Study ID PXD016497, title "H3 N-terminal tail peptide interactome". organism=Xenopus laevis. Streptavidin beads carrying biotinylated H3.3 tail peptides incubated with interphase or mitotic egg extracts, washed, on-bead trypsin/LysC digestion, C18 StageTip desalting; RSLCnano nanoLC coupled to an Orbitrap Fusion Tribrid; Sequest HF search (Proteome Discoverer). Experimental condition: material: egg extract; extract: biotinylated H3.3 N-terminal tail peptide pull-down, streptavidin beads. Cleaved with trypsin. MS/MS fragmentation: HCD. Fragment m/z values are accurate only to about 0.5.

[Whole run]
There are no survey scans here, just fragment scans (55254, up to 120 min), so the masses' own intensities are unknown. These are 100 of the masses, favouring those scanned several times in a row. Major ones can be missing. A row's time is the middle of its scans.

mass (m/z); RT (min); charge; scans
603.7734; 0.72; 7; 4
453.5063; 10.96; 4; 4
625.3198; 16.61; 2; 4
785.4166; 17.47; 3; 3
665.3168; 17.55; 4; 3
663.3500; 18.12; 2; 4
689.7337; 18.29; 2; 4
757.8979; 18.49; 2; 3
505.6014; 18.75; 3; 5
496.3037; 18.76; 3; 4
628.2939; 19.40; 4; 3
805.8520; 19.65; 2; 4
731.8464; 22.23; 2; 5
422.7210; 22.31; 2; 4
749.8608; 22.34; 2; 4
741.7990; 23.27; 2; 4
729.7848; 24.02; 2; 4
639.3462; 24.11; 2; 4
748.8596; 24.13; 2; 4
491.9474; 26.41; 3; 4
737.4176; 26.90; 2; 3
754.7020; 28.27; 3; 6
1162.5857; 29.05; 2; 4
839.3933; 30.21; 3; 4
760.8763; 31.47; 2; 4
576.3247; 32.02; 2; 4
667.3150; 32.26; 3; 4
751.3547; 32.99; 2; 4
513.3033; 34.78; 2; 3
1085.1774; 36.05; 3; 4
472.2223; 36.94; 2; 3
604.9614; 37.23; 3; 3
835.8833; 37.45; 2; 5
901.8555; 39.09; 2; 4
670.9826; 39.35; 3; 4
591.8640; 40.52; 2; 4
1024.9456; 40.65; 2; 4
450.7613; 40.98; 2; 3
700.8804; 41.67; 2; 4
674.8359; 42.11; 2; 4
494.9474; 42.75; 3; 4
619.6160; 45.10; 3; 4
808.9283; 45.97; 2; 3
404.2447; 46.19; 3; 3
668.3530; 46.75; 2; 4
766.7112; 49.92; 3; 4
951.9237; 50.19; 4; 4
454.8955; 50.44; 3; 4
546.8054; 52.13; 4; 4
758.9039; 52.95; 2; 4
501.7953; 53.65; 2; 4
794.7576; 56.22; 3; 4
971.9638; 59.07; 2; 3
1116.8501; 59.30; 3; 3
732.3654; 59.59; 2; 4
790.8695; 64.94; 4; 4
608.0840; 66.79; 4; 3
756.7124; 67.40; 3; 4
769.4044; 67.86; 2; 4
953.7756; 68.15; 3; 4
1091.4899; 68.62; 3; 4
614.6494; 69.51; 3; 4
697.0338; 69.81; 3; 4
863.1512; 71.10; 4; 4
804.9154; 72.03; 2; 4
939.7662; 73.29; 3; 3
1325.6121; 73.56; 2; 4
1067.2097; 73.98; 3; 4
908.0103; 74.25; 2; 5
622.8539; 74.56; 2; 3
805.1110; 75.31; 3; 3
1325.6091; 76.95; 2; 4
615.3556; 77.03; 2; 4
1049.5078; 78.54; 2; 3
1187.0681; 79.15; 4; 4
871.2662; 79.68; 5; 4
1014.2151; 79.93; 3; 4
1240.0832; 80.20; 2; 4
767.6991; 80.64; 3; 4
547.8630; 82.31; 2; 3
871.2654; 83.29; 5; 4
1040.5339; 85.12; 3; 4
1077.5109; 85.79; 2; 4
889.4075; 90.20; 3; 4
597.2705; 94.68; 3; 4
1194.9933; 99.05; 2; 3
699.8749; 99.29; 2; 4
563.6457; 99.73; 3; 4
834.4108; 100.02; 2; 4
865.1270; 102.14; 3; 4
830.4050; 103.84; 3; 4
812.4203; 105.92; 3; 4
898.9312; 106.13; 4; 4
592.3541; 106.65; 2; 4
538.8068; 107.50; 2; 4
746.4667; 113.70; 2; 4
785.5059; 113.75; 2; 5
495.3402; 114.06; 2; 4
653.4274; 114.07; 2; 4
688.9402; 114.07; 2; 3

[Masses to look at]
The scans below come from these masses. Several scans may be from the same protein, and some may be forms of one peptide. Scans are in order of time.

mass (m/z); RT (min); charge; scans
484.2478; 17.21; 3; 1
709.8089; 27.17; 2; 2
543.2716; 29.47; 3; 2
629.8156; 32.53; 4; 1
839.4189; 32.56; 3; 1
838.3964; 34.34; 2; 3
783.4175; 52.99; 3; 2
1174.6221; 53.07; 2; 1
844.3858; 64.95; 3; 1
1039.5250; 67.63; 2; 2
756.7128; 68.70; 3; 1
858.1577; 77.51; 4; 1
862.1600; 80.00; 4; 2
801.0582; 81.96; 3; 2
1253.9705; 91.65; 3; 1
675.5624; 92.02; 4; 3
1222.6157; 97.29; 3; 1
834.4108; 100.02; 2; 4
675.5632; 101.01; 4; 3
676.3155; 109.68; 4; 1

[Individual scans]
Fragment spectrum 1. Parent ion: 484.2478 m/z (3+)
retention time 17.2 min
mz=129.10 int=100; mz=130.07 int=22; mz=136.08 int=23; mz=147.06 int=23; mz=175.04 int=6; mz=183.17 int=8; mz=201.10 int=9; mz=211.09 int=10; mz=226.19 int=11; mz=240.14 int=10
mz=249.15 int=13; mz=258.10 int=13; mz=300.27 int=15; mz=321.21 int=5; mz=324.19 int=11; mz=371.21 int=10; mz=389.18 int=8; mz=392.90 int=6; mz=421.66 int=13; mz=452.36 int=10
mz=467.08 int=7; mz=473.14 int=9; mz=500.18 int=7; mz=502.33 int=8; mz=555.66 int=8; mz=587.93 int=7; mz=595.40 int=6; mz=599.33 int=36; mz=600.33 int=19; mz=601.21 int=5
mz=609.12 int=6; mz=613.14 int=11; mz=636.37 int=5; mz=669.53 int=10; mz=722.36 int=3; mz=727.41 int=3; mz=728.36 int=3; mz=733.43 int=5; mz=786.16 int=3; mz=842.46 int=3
Sequences that fit: {"LKEC[Dioxidation]CDKPLLEK": 0.65, "LKECC[Dioxidation]DKPLLEK": 0.20}
Too few site-determining ions to place the modification firmly.
From: Albumin (ALB, P02769, Bos taurus), a common contaminant
Fragment ions (best match):
y1-H2O	129.10
y1	147.06
y2-H2O	258.10
y5^2+	300.27
b3	371.21
y3	389.18
y7^2+	421.66
y8^2+	473.14
y4	502.33
y5	599.33
b5	609.12
y11^2+	669.53
y6	727.41
y7	842.46

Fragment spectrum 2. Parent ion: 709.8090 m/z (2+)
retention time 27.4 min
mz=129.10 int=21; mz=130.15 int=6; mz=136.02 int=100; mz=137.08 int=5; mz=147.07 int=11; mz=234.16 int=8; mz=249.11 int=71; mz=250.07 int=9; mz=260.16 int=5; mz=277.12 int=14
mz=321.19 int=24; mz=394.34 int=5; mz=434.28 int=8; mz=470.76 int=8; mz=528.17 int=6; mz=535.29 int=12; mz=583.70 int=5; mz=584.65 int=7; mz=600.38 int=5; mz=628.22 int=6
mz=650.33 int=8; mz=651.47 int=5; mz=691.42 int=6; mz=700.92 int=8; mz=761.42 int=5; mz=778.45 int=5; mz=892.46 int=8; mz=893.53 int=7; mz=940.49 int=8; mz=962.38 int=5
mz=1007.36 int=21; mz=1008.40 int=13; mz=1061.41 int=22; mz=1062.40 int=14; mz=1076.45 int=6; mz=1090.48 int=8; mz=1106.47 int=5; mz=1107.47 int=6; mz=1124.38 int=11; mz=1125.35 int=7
Sequences that fit: {"YIC[Dioxidation]DNQDTISSK": 0.90}
From: Albumin (ALB, P02769, Bos taurus), a common contaminant
Fragment ions:
y1-H2O	129.10
y1	147.07
y2	234.16
a2	249.11
b2-NH3	260.16
b2	277.12
y3	321.19
y4	434.28
y5	535.29
y11^2+	628.22
y6	650.33
parent-H2O^2+	700.92
y7-NH3	761.42
y7	778.45
y8	892.46
y9	1007.36
y9 M+1	1008.40
y10-H2O	1124.38

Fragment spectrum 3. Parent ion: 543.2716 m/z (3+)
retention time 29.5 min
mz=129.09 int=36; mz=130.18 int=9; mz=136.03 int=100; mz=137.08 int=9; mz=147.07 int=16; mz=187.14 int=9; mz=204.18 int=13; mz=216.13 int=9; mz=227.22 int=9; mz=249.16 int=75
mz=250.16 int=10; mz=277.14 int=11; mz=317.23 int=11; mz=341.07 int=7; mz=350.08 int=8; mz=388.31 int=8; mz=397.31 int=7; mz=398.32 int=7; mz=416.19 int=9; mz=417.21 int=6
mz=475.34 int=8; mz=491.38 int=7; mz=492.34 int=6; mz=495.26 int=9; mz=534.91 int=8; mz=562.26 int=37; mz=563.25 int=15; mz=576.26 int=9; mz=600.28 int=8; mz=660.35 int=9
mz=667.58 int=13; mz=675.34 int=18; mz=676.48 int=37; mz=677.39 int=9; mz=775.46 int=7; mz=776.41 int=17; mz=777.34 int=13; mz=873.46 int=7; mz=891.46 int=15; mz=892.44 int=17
Sequences that fit: {"YICDNQDTISSKLK": 0.99}
From: Albumin (ALB, P02769, Bos taurus), a common contaminant
Fragment ions:
y1-H2O	129.09
immonium Y	136.03
y1	147.07
a2	249.16
b2	277.14
y3	388.31
y4	475.34
b4	495.26
y5	562.26
y5 M+1	563.25
y6	675.34
y12^2+	676.48
y7	776.41
y8-H2O	873.46
y8	891.46

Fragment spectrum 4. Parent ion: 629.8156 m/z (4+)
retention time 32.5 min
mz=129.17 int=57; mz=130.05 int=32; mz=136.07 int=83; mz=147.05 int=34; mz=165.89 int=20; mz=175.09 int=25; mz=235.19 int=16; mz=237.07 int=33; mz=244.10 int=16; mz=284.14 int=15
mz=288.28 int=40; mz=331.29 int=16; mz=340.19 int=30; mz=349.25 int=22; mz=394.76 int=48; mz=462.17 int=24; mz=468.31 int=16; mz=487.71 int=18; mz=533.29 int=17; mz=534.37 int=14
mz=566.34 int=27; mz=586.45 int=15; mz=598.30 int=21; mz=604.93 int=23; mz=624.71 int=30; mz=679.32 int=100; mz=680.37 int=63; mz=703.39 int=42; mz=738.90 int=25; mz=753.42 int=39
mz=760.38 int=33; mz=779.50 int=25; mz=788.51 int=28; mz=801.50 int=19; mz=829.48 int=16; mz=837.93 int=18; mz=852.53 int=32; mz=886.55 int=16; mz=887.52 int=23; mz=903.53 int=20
Sequences that fit: {"NWRDKETTEGMGVAYVPNHIAK": 0.90}
From: Gelsolin (gsn.L, A0A8J1LI29)
Fragment ions:
y1-H2O	129.17
immonium Y	136.07
y1	147.05
b2-NH3	284.14
y3	331.29
y6^2+	340.19
y4	468.31
y6	679.32
b12^2+	703.39
y7-H2O	760.38
b14-H2O^2+	779.50
b14^2+	788.51
y21^3+ or a6	801.50
b6	829.48

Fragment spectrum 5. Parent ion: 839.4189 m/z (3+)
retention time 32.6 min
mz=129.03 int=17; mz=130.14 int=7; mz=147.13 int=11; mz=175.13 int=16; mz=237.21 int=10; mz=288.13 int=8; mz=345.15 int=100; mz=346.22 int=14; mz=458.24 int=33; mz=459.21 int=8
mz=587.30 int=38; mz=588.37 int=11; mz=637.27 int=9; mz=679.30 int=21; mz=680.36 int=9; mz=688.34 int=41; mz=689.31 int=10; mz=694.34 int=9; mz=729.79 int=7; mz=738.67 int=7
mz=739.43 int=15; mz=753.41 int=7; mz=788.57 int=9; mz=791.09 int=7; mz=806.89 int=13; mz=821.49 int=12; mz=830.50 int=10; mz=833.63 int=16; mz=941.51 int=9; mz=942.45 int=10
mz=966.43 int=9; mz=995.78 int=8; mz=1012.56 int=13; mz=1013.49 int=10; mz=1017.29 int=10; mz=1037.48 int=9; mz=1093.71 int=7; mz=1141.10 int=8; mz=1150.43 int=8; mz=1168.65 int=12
The same neutral mass as scan 4, in a different charge state and at about the same time. Shared peaks include that scan's b14^2+, y1 and y6.
Sequences that fit: {"NWRDKETTEGMGVAYVPNHIAK": 0.90}
From: Gelsolin (gsn.L, A0A8J1LI29)
Fragment ions:
y1-H2O	129.03
y1	147.13
y6	679.30
y6 M+1	680.36
b12-H2O^2+	694.34
y20^3+	739.43
b14^2+	788.57
b21^3+	791.09
parent-H2O^3+	833.63
y8	941.51
y9	1012.56
b20-H2O^2+	1141.10
b20^2+	1150.43
y11	1168.65

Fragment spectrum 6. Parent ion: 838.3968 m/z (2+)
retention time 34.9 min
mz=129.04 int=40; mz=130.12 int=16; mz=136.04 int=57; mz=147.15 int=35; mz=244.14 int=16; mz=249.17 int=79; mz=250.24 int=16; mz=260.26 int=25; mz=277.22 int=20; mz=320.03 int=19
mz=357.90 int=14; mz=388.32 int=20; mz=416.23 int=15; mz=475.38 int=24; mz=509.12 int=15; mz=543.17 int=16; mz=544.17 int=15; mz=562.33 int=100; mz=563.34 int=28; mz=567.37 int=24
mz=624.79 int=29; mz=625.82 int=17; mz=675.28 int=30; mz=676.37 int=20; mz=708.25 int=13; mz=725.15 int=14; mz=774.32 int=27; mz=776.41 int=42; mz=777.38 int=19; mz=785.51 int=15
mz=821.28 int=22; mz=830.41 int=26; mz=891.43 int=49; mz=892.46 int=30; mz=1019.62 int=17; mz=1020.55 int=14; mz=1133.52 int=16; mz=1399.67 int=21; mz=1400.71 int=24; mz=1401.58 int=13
Against scan 3, the neutral mass is about 47.99 Da heavier. Shared peaks include scan 3's b2, y1, y3, y4, y5, y6, y7 and y8. Shifted by that mass: that scan's b4 to 543.17.
Sequences that fit: {"YIC[Trioxidation]DNQDTISSKLK": 0.90}
From: Albumin (ALB, P02769, Bos taurus), a common contaminant
Fragment ions:
y1-H2O	129.04
y1	147.15
a2	249.17
y2	260.26
b2	277.22
y3	388.32
y4	475.38
b4	543.17
y5	562.33
y5 M+1	563.34
y10^2+	567.37
y11^2+	624.79
y6	675.28
y7	776.41
y7 M+1	777.38
y8	891.43
y8 M+1	892.46
y9	1019.62
y9 M+1	1020.55
y10	1133.52
y12	1399.67

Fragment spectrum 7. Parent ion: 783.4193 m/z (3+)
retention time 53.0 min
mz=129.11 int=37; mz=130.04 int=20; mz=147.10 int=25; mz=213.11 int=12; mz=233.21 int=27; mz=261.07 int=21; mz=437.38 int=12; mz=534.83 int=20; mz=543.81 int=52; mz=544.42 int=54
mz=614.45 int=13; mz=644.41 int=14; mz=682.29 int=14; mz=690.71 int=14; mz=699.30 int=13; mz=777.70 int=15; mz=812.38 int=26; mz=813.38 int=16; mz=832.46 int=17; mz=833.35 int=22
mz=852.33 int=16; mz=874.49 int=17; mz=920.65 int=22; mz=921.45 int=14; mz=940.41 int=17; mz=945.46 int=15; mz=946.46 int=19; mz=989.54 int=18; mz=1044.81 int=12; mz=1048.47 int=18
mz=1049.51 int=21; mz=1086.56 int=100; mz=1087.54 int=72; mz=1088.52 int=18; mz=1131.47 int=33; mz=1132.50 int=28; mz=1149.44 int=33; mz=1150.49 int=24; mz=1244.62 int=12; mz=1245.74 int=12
Sequences that fit: {"LFTFHADICTLPDTEKQIKK": 0.99}
From: Albumin (ALB, P02769, Bos taurus), a common contaminant
Fragment ions:
y1-H2O	129.11
y1	147.10
a2	233.21
b2	261.07
y9^2+	543.81
y5	644.41
b6-H2O	699.30
parent-H2O^3+	777.70
b7	832.46
y7	874.49
y16^2+	920.65
b8	945.46
y8	989.54
y18^2+	1044.81
b9	1048.47
y9	1086.56
y9 M+1	1087.54
b10-H2O	1131.47
b10-H2O M+1	1132.50
b10	1149.44
b10 M+1	1150.49
b11-H2O	1244.62
b11-H2O M+1	1245.74

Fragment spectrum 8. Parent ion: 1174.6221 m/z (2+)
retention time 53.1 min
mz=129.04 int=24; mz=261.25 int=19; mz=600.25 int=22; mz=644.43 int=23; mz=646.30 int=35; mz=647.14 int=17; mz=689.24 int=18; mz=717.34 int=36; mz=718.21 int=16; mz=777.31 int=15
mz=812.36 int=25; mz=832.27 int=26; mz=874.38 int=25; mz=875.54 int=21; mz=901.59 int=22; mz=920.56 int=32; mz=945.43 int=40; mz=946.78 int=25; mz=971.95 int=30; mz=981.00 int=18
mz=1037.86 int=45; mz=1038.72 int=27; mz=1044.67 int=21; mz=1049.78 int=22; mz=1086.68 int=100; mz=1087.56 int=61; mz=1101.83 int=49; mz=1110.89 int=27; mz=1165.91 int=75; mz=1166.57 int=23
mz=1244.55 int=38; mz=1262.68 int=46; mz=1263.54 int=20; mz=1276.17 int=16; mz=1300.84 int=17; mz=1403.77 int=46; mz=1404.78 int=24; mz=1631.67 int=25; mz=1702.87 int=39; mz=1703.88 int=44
The same neutral mass as scan 7, in a different charge state and at about the same time. Recurring here: scan 7's b2, b7, b8, y5, y7, y9, y16^2+ and y18^2+.
Sequences that fit: {"LFTFHADICTLPDTEKQIKK": 0.99}
From: Albumin (ALB, P02769, Bos taurus), a common contaminant
Fragment ions:
y1-H2O	129.04
b2	261.25
y10^2+	600.25
y5	644.43
b5	646.30
b5 M+1	647.14
a6	689.24
b6	717.34
b6 M+1	718.21
b7	832.27
y7	874.38
y16^2+	920.56
b8	945.43
b17^2+	981.00
b18^2+	1037.86
y18^2+	1044.67
y9	1086.68
y9 M+1	1087.56
b19^2+	1101.83
parent-H2O^2+	1165.91
parent-NH3^2+	1166.57
b11-H2O	1244.55
b11	1262.68
b11 M+1	1263.54
y11	1300.84
y12	1403.77
y12 M+1	1404.78
y14	1631.67
y15	1702.87
y15 M+1	1703.88

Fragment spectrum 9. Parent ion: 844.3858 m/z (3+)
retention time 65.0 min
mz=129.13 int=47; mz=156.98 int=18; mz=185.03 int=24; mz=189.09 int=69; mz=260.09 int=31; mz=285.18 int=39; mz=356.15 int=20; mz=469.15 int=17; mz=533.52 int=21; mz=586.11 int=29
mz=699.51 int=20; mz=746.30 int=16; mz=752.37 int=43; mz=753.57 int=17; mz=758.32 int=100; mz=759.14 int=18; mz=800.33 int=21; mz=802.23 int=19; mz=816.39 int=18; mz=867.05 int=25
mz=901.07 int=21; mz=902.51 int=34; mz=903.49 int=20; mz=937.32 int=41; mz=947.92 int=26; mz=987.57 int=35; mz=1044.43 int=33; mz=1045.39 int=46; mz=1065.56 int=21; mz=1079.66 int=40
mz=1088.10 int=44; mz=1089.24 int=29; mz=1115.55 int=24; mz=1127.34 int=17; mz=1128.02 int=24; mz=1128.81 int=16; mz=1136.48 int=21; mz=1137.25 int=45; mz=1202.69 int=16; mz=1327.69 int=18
Sequences that fit: {"MGAPSNGLAEYLFDKHTLGEDHE": 0.99}
From: Ferritin heavy chain, oocyte isoform (Q7SXA6)
Fragment ions:
b2	189.09
b3	260.09
y2	285.18
y8^2+	469.15
y9^2+	533.52
y5	586.11
y6	699.51
y20^3+	758.32
y7	800.33
y13^2+	802.23
y14^2+	867.05
y15^2+	902.51
y8	937.32
y17^2+	987.57
y18^2+	1044.43
y9	1065.56
y19^2+	1088.10
y20-NH3^2+ or y20-H2O^2+	1128.02
y20^2+	1136.48
y11	1327.69

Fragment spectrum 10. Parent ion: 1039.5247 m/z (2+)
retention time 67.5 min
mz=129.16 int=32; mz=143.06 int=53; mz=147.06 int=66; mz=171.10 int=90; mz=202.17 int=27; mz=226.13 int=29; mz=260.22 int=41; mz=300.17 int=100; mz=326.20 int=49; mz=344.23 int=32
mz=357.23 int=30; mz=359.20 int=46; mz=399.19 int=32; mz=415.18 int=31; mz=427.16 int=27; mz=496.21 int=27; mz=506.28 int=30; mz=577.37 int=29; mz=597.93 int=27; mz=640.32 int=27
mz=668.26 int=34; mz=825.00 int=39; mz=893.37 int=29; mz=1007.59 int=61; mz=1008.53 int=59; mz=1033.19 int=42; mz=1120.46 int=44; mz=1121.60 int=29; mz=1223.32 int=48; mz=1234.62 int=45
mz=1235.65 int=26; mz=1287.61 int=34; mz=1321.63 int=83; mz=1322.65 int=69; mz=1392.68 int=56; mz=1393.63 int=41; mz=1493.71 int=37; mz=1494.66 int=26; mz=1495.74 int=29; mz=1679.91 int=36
Sequences that fit: {"AVEVDATASNLNSNDAFVLK": 0.99}
From: Gelsolin (gsn.L, A0A8J1LI29)
Fragment ions:
y1-H2O	129.16
a2	143.06
y1	147.06
b2	171.10
y2	260.22
b3	300.17
y3	359.20
b4	399.19
b5-H2O	496.21
y4	506.28
y5	577.37
b7-H2O	668.26
y8	893.37
y9	1007.59
y10	1120.46
y10 M+1	1121.60
y11	1234.62
y11 M+1	1235.65
y12	1321.63
y12 M+1	1322.65
y13	1392.68
y13 M+1	1393.63
y14	1493.71
y14 M+1	1494.66
y16	1679.91

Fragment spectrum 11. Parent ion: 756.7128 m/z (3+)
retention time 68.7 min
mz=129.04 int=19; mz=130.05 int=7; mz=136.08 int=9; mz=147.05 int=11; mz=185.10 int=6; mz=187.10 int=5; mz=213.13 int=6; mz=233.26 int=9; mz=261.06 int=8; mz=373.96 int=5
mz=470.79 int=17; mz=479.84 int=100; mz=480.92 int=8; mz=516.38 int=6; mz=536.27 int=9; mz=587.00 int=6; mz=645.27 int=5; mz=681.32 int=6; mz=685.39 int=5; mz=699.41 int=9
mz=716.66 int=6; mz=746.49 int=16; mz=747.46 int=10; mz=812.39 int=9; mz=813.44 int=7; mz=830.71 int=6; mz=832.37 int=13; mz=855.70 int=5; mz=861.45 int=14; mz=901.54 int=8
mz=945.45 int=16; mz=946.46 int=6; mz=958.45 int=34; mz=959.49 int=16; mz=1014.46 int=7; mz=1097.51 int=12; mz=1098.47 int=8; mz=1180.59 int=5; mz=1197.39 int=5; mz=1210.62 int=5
Against scan 8, the neutral mass is about 80.11 Da lighter. Recurring here: scan 8's b2, b7 and b8.
Sequences that fit: {"LFTFHADIC[Trioxidation]TLPDTEKQIK": 0.90}
From: Albumin (ALB, P02769, Bos taurus), a common contaminant
Fragment ions:
y1-H2O	129.04
y1	147.05
a2	233.26
b2	261.06
y6^2+	373.96
y12^3+ or y8^2+	479.84
y4	516.38
y9^2+	536.27
y10^2+	587.00
y5	645.27
b6-H2O	699.41
y6	746.49
b14^2+ or y14^2+	812.39
b7	832.37
y7	861.45
b8	945.45
b8 M+1	946.46
y8	958.45
y8 M+1	959.49
b10	1197.39

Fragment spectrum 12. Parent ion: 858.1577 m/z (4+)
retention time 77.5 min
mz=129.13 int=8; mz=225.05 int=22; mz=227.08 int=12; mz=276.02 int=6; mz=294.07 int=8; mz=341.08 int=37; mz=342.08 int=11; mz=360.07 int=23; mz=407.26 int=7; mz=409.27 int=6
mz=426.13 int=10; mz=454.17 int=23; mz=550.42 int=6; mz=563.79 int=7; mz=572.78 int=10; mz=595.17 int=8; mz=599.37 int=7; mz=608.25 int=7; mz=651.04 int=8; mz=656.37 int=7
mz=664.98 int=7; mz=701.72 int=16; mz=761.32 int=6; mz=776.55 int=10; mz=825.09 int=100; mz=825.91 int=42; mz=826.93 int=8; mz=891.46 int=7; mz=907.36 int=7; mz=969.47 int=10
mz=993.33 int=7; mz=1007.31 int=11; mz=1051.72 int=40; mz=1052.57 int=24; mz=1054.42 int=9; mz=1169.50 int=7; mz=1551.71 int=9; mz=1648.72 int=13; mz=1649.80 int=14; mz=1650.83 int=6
Sequences that fit: {"SHC[Dioxidation]IAEVEKDAIPENLPPLTADFAEDKDVCK": 0.40, "none of these": 0.60}
From: Albumin (ALB, P02769, Bos taurus), a common contaminant, if the peptide is right
Fragment ions:
y1-H2O	129.13
b2	225.05
b3	360.07
y8^2+	454.17
y15^3+	550.42
b10^2+	572.78
b11^2+	608.25
b12^2+	664.98
y19^3+	701.72
y14^2+	776.55
y15^2+	825.09
b16^2+	891.46
y8	907.36
y19^2+	1051.72
y9	1054.42
y10	1169.50
y14	1551.71
y15	1648.72
y15 M+1	1649.80

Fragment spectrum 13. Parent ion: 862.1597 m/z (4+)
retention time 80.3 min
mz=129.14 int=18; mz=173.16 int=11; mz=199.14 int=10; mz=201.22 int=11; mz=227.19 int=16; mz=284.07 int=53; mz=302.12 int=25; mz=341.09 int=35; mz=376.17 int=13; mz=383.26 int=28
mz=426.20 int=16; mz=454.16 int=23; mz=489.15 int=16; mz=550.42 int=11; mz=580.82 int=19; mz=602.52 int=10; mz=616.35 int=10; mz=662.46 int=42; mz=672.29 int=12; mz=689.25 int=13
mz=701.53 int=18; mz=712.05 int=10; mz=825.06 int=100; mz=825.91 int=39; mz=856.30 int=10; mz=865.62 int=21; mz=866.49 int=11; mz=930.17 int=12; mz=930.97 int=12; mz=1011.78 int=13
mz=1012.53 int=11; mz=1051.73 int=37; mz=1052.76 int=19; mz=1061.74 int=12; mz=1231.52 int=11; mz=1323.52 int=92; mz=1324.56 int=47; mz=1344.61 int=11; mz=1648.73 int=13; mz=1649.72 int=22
Sequences that fit: {"SHC[Trioxidation]IAEVEKDAIPENLPPLTADFAEDKDVCK": 0.40, "none of these": 0.60}
From: Albumin (ALB, P02769, Bos taurus), a common contaminant, if the peptide is right
Fragment ions:
y1-H2O	129.14
b3	376.17
y8^2+	454.16
b4	489.15
y15^3+	550.42
b10^2+	580.82
b11^2+	616.35
b6	689.25
y19^3+	701.53
y15^2+	825.06
y19^2+	1051.73
b11	1231.52
y12-H2O	1323.52
y12-H2O M+1	1324.56
b12	1344.61
y15	1648.73

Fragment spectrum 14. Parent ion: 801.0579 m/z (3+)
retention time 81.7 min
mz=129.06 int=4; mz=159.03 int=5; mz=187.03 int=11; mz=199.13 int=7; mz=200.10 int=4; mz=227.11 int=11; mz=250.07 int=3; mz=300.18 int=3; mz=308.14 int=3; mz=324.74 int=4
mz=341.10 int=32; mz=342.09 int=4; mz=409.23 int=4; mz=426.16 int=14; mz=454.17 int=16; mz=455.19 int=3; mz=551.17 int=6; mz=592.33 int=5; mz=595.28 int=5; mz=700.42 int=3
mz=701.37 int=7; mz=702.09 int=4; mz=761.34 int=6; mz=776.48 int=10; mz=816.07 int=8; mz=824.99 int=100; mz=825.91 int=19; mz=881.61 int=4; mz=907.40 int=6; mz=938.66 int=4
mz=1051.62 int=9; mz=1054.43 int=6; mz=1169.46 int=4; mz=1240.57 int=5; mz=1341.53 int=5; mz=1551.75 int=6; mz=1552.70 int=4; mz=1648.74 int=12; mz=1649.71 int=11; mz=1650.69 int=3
Sequences that fit: {"DAIPENLPPLTADFAEDKDVCK": 0.99}
From: Albumin (ALB, P02769, Bos taurus), a common contaminant
Fragment ions:
y1-H2O	129.06
a2	159.03
b2	187.03
b4^2+	199.13
y2	250.07
b3	300.18
b8^2+	426.16
y8^2+	454.17
y5	592.33
y19^3+	701.37
y14^2+	776.48
y15-H2O^2+	816.07
y15^2+	824.99
y16^2+	881.61
y8	907.40
y17^2+	938.66
y19^2+	1051.62
y9	1054.43
y10	1169.46
y11	1240.57
y12	1341.53
y14	1551.75
y14 M+1	1552.70
y15	1648.74
y15 M+1	1649.71

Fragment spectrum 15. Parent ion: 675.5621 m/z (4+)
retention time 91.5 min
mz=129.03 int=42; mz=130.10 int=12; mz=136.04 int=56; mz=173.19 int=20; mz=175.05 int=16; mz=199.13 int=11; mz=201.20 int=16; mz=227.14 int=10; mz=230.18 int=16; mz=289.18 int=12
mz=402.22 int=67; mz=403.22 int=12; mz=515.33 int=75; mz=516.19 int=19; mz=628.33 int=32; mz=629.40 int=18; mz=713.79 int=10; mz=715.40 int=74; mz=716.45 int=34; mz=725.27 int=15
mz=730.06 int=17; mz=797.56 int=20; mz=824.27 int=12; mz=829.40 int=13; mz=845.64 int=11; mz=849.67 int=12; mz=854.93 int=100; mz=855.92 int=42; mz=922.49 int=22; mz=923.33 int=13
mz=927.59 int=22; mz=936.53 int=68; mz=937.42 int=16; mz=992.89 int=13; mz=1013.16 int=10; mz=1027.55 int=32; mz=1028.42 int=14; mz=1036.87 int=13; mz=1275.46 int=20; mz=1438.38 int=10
Sequences that fit: {"CCTKPE[Dehydrated]SERM[Oxidation]PCTEDYLSLILNR": 0.15, "CCT[Dehydrated]KPESERM[Oxidation]PCTEDYLSLILNR": 0.15, "none of these": 0.70}
Too few site-determining ions to place the modification firmly.
From: Albumin (ALB, P02769, Bos taurus), a common contaminant, if the peptide is right
Fragment ions (best match):
immonium Y	136.04
y1	175.05
y2	289.18
y3	402.22
y3 M+1	403.22
y4	515.33
y5	628.33
y6	715.40
y6 M+1	716.45
b14^2+	797.56
b15^2+	854.93
b16-H2O^2+	927.59
b16^2+	936.53
b17^2+	992.89
b18-H2O^2+	1027.55
b18^2+	1036.87

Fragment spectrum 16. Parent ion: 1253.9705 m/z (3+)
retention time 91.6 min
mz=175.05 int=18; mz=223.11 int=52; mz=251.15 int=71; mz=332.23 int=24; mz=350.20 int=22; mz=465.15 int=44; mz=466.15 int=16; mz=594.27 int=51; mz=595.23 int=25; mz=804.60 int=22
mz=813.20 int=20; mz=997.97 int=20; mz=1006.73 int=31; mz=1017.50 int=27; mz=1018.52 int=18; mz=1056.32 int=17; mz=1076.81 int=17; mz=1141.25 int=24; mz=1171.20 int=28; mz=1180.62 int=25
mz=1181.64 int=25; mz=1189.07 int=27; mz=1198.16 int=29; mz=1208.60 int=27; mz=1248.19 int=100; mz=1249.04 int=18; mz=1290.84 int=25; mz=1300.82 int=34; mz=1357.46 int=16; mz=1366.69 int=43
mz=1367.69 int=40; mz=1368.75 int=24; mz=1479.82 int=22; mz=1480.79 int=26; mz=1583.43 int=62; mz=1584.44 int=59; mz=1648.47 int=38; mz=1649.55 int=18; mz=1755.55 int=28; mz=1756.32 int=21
Sequences that fit: {"HLVDEPQNLIKQNCDQFEKLGEYGFQNALIVR as its M+1 isotope": 0.75, "none of these": 0.25}
From: Albumin (ALB, P02769, Bos taurus), a common contaminant, if the peptide is right
Fragment ions:
y1	175.05
a2	223.11
b2	251.15
b3-H2O	332.23
b3	350.20
b4	465.15
b4 M+1	466.15
b5	594.27
b5 M+1	595.23
y14^2+	804.60
y17-NH3^2+ or y17-H2O^2+	997.97
y17^2+	1006.73
y9	1017.50
b18^2+	1076.81
y10	1180.62
y22^2+	1300.82
y23^2+	1357.46
y12	1366.69
y12 M+1	1367.69
y13	1479.82
y13 M+1	1480.79
y27^2+	1583.43

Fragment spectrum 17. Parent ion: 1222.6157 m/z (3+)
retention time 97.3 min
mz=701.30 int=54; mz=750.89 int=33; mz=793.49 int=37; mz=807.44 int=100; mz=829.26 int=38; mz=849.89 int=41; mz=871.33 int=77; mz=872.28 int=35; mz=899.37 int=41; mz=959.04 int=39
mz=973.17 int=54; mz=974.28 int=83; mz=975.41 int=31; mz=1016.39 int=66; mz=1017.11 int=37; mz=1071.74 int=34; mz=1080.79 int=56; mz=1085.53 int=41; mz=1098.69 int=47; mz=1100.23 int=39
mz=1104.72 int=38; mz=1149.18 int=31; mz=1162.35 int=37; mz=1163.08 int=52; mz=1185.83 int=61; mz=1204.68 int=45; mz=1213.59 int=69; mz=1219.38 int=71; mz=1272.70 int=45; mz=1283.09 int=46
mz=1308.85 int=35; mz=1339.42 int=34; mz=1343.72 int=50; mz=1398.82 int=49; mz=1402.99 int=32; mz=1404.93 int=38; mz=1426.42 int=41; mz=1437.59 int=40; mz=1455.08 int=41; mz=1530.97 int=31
Sequences that fit: {"FKDLGEEHFKGLVLIAFSQYLQQCPFDEHVK": 0.90}
From: Albumin (ALB, P02769, Bos taurus), a common contaminant
Fragment ions:
b12^2+	701.30
b13^2+	750.89
y20^3+	793.49
b14^2+	807.44
y7	871.33
y7 M+1	872.28
b16^2+	899.37
b17^2+	973.17
y8	974.28
y8 M+1	975.41
b18^2+	1016.39
b19^2+	1080.79
b20^2+	1162.35
b22^2+	1283.09
y11	1343.72

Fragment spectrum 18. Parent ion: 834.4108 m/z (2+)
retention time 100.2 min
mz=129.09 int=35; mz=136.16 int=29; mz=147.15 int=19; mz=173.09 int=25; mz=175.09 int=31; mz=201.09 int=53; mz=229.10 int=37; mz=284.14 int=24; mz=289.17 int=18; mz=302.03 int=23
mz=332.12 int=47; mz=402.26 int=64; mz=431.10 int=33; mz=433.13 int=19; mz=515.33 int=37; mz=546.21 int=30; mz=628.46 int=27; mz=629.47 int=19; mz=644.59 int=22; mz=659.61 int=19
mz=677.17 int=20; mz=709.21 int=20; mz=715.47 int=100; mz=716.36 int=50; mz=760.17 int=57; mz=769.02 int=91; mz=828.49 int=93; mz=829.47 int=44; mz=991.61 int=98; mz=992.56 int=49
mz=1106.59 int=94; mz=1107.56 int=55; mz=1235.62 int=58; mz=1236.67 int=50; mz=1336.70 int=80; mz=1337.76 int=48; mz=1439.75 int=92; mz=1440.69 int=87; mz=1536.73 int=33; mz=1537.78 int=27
Sequences that fit: {"MPCTEDYLSLILNR": 0.99}
From: Albumin (ALB, P02769, Bos taurus), a common contaminant
Fragment ions:
immonium Y	136.16
y1	175.09
a2	201.09
b2	229.10
y2	289.17
b3	332.12
y3	402.26
b4	433.13
y4	515.33
y5	628.46
b6	677.17
y6	715.47
y6 M+1	716.36
y13^2+	769.02
y7	828.49
y7 M+1	829.47
y8	991.61
y8 M+1	992.56
y9	1106.59
y9 M+1	1107.56
y10	1235.62
y10 M+1	1236.67
y11	1336.70
y11 M+1	1337.76
y12	1439.75
y12 M+1	1440.69
y13	1536.73
y13 M+1	1537.78

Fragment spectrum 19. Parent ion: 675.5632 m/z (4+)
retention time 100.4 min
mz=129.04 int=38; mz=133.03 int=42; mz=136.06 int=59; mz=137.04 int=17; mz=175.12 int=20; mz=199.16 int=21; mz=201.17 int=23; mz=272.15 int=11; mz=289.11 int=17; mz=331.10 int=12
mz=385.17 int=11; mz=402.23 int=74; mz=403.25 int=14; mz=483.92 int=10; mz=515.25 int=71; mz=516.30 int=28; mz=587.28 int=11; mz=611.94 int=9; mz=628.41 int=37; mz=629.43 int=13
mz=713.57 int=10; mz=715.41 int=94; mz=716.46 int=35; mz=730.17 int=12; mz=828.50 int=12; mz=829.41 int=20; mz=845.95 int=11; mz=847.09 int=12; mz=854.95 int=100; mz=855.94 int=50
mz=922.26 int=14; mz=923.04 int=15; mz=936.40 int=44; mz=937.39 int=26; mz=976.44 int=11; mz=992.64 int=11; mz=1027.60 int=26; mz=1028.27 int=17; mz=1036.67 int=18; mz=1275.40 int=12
Sequences that fit: {"CCTKPE[Dehydrated]SERM[Oxidation]PCTEDYLSLILNR": 0.10, "CCT[Dehydrated]KPESERM[Oxidation]PCTEDYLSLILNR": 0.10, "CCTKPESERM[Oxidation]PCT[Dehydrated]EDYLSLILNR": 0.05, "CCTKPESERM[Oxidation]PCTED[Dehydrated]YLSLILNR": 0.05, "none of these": 0.70}
Too few site-determining ions to place the modification firmly.
From: Albumin (ALB, P02769, Bos taurus), a common contaminant, if the peptide is right
Fragment ions (best match):
immonium Y	136.06
y1	175.12
y2-NH3	272.15
y2	289.11
y3-NH3	385.17
y3	402.23
y3 M+1	403.25
y4	515.25
y4 M+1	516.30
y5	628.41
y5 M+1	629.43
y6	715.41
y6 M+1	716.46
y7	828.50
b15-H2O^2+	845.95
b15^2+	854.95
b16^2+	936.40
y16-NH3^2+ or y16-H2O^2+	976.44
b18-H2O^2+	1027.60
b18^2+	1036.67

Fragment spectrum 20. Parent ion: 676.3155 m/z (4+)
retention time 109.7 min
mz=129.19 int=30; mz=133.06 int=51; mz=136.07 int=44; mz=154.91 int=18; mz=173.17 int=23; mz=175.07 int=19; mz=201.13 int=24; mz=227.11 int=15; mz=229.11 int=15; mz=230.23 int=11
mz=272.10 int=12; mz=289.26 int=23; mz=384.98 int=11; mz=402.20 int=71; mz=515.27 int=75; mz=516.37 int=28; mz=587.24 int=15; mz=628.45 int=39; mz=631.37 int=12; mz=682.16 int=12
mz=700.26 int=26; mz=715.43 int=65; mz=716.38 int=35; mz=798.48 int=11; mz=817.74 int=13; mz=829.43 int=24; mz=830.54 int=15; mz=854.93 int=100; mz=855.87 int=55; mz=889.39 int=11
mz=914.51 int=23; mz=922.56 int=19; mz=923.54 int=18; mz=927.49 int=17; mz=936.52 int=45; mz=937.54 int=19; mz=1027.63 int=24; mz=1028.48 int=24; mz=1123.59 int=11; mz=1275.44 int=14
Sequences that fit: {"CCTKPESERMPCTEDYLSLILNR as its M+1 isotope": 0.90}
From: Albumin (ALB, P02769, Bos taurus), a common contaminant
Fragment ions:
immonium Y	136.07
y1	175.07
y2-NH3	272.10
y2	289.26
y3	402.20
y4	515.27
y4 M+1	516.37
y5	628.45
y6	715.43
y6 M+1	716.38
b14^2+	798.48
b18-H2O^2+	1028.48

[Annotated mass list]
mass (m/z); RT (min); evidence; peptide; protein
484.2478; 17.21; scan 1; LKEC[Dioxidation]CDKPLLEK (site uncertain); ALB of Bos taurus, a contaminant
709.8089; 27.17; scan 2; YIC[Dioxidation]DNQDTISSK; ALB of Bos taurus, a contaminant
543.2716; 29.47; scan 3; YICDNQDTISSKLK; ALB of Bos taurus, a contaminant
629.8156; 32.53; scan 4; NWRDKETTEGMGVAYVPNHIAK; gsn.L
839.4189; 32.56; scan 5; NWRDKETTEGMGVAYVPNHIAK; gsn.L
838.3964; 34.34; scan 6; YIC[Trioxidation]DNQDTISSKLK; ALB of Bos taurus, a contaminant
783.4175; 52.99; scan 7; LFTFHADICTLPDTEKQIKK; ALB of Bos taurus, a contaminant
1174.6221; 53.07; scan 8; LFTFHADICTLPDTEKQIKK; ALB of Bos taurus, a contaminant
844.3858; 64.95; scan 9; MGAPSNGLAEYLFDKHTLGEDHE; Ferritin heavy chain, oocyte isoform (Q7SXA6)
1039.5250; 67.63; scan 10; AVEVDATASNLNSNDAFVLK; gsn.L
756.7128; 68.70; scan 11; LFTFHADIC[Trioxidation]TLPDTEKQIK; ALB of Bos taurus, a contaminant
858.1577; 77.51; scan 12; SHC[Dioxidation]IAEVEKDAIPENLPPLTADFAEDKDVCK (only a guess); ALB of Bos taurus, a contaminant, if the peptide is right
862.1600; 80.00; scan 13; SHC[Trioxidation]IAEVEKDAIPENLPPLTADFAEDKDVCK (only a guess); ALB of Bos taurus, a contaminant, if the peptide is right
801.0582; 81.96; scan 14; DAIPENLPPLTADFAEDKDVCK; ALB of Bos taurus, a contaminant
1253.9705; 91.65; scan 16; HLVDEPQNLIKQNCDQFEKLGEYGFQNALIVR as its M+1 isotope (uncertain); ALB of Bos taurus, a contaminant, if the peptide is right
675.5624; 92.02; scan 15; CCTKPE[Dehydrated]SERM[Oxidation]PCTEDYLSLILNR (only a guess); ALB of Bos taurus, a contaminant, if the peptide is right
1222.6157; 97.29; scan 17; FKDLGEEHFKGLVLIAFSQYLQQCPFDEHVK; ALB of Bos taurus, a contaminant
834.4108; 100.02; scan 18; MPCTEDYLSLILNR; ALB of Bos taurus, a contaminant
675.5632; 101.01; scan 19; CCTKPE[Dehydrated]SERM[Oxidation]PCTEDYLSLILNR (only a guess); ALB of Bos taurus, a contaminant, if the peptide is right
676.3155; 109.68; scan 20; CCTKPESERMPCTEDYLSLILNR as its M+1 isotope; ALB of Bos taurus, a contaminant

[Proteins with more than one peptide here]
- Scans 1, 2, 3, 6, 7, 8, 11, 14, 17, 18 and 20: 9 peptides of Albumin (ALB, P02769, Bos taurus), a common contaminant. These scans cover residues 35-65, 286-309, 319-340, 460-482 and 529-548 of its 607 residues. Scans 12, 13, 15, 16 and 19 may belong here too.
- Scans 4, 5 and 10: 2 peptides of Gelsolin (gsn.L, A0A8J1LI29). These scans cover residues 378-399 and 566-585 of its 769 residues.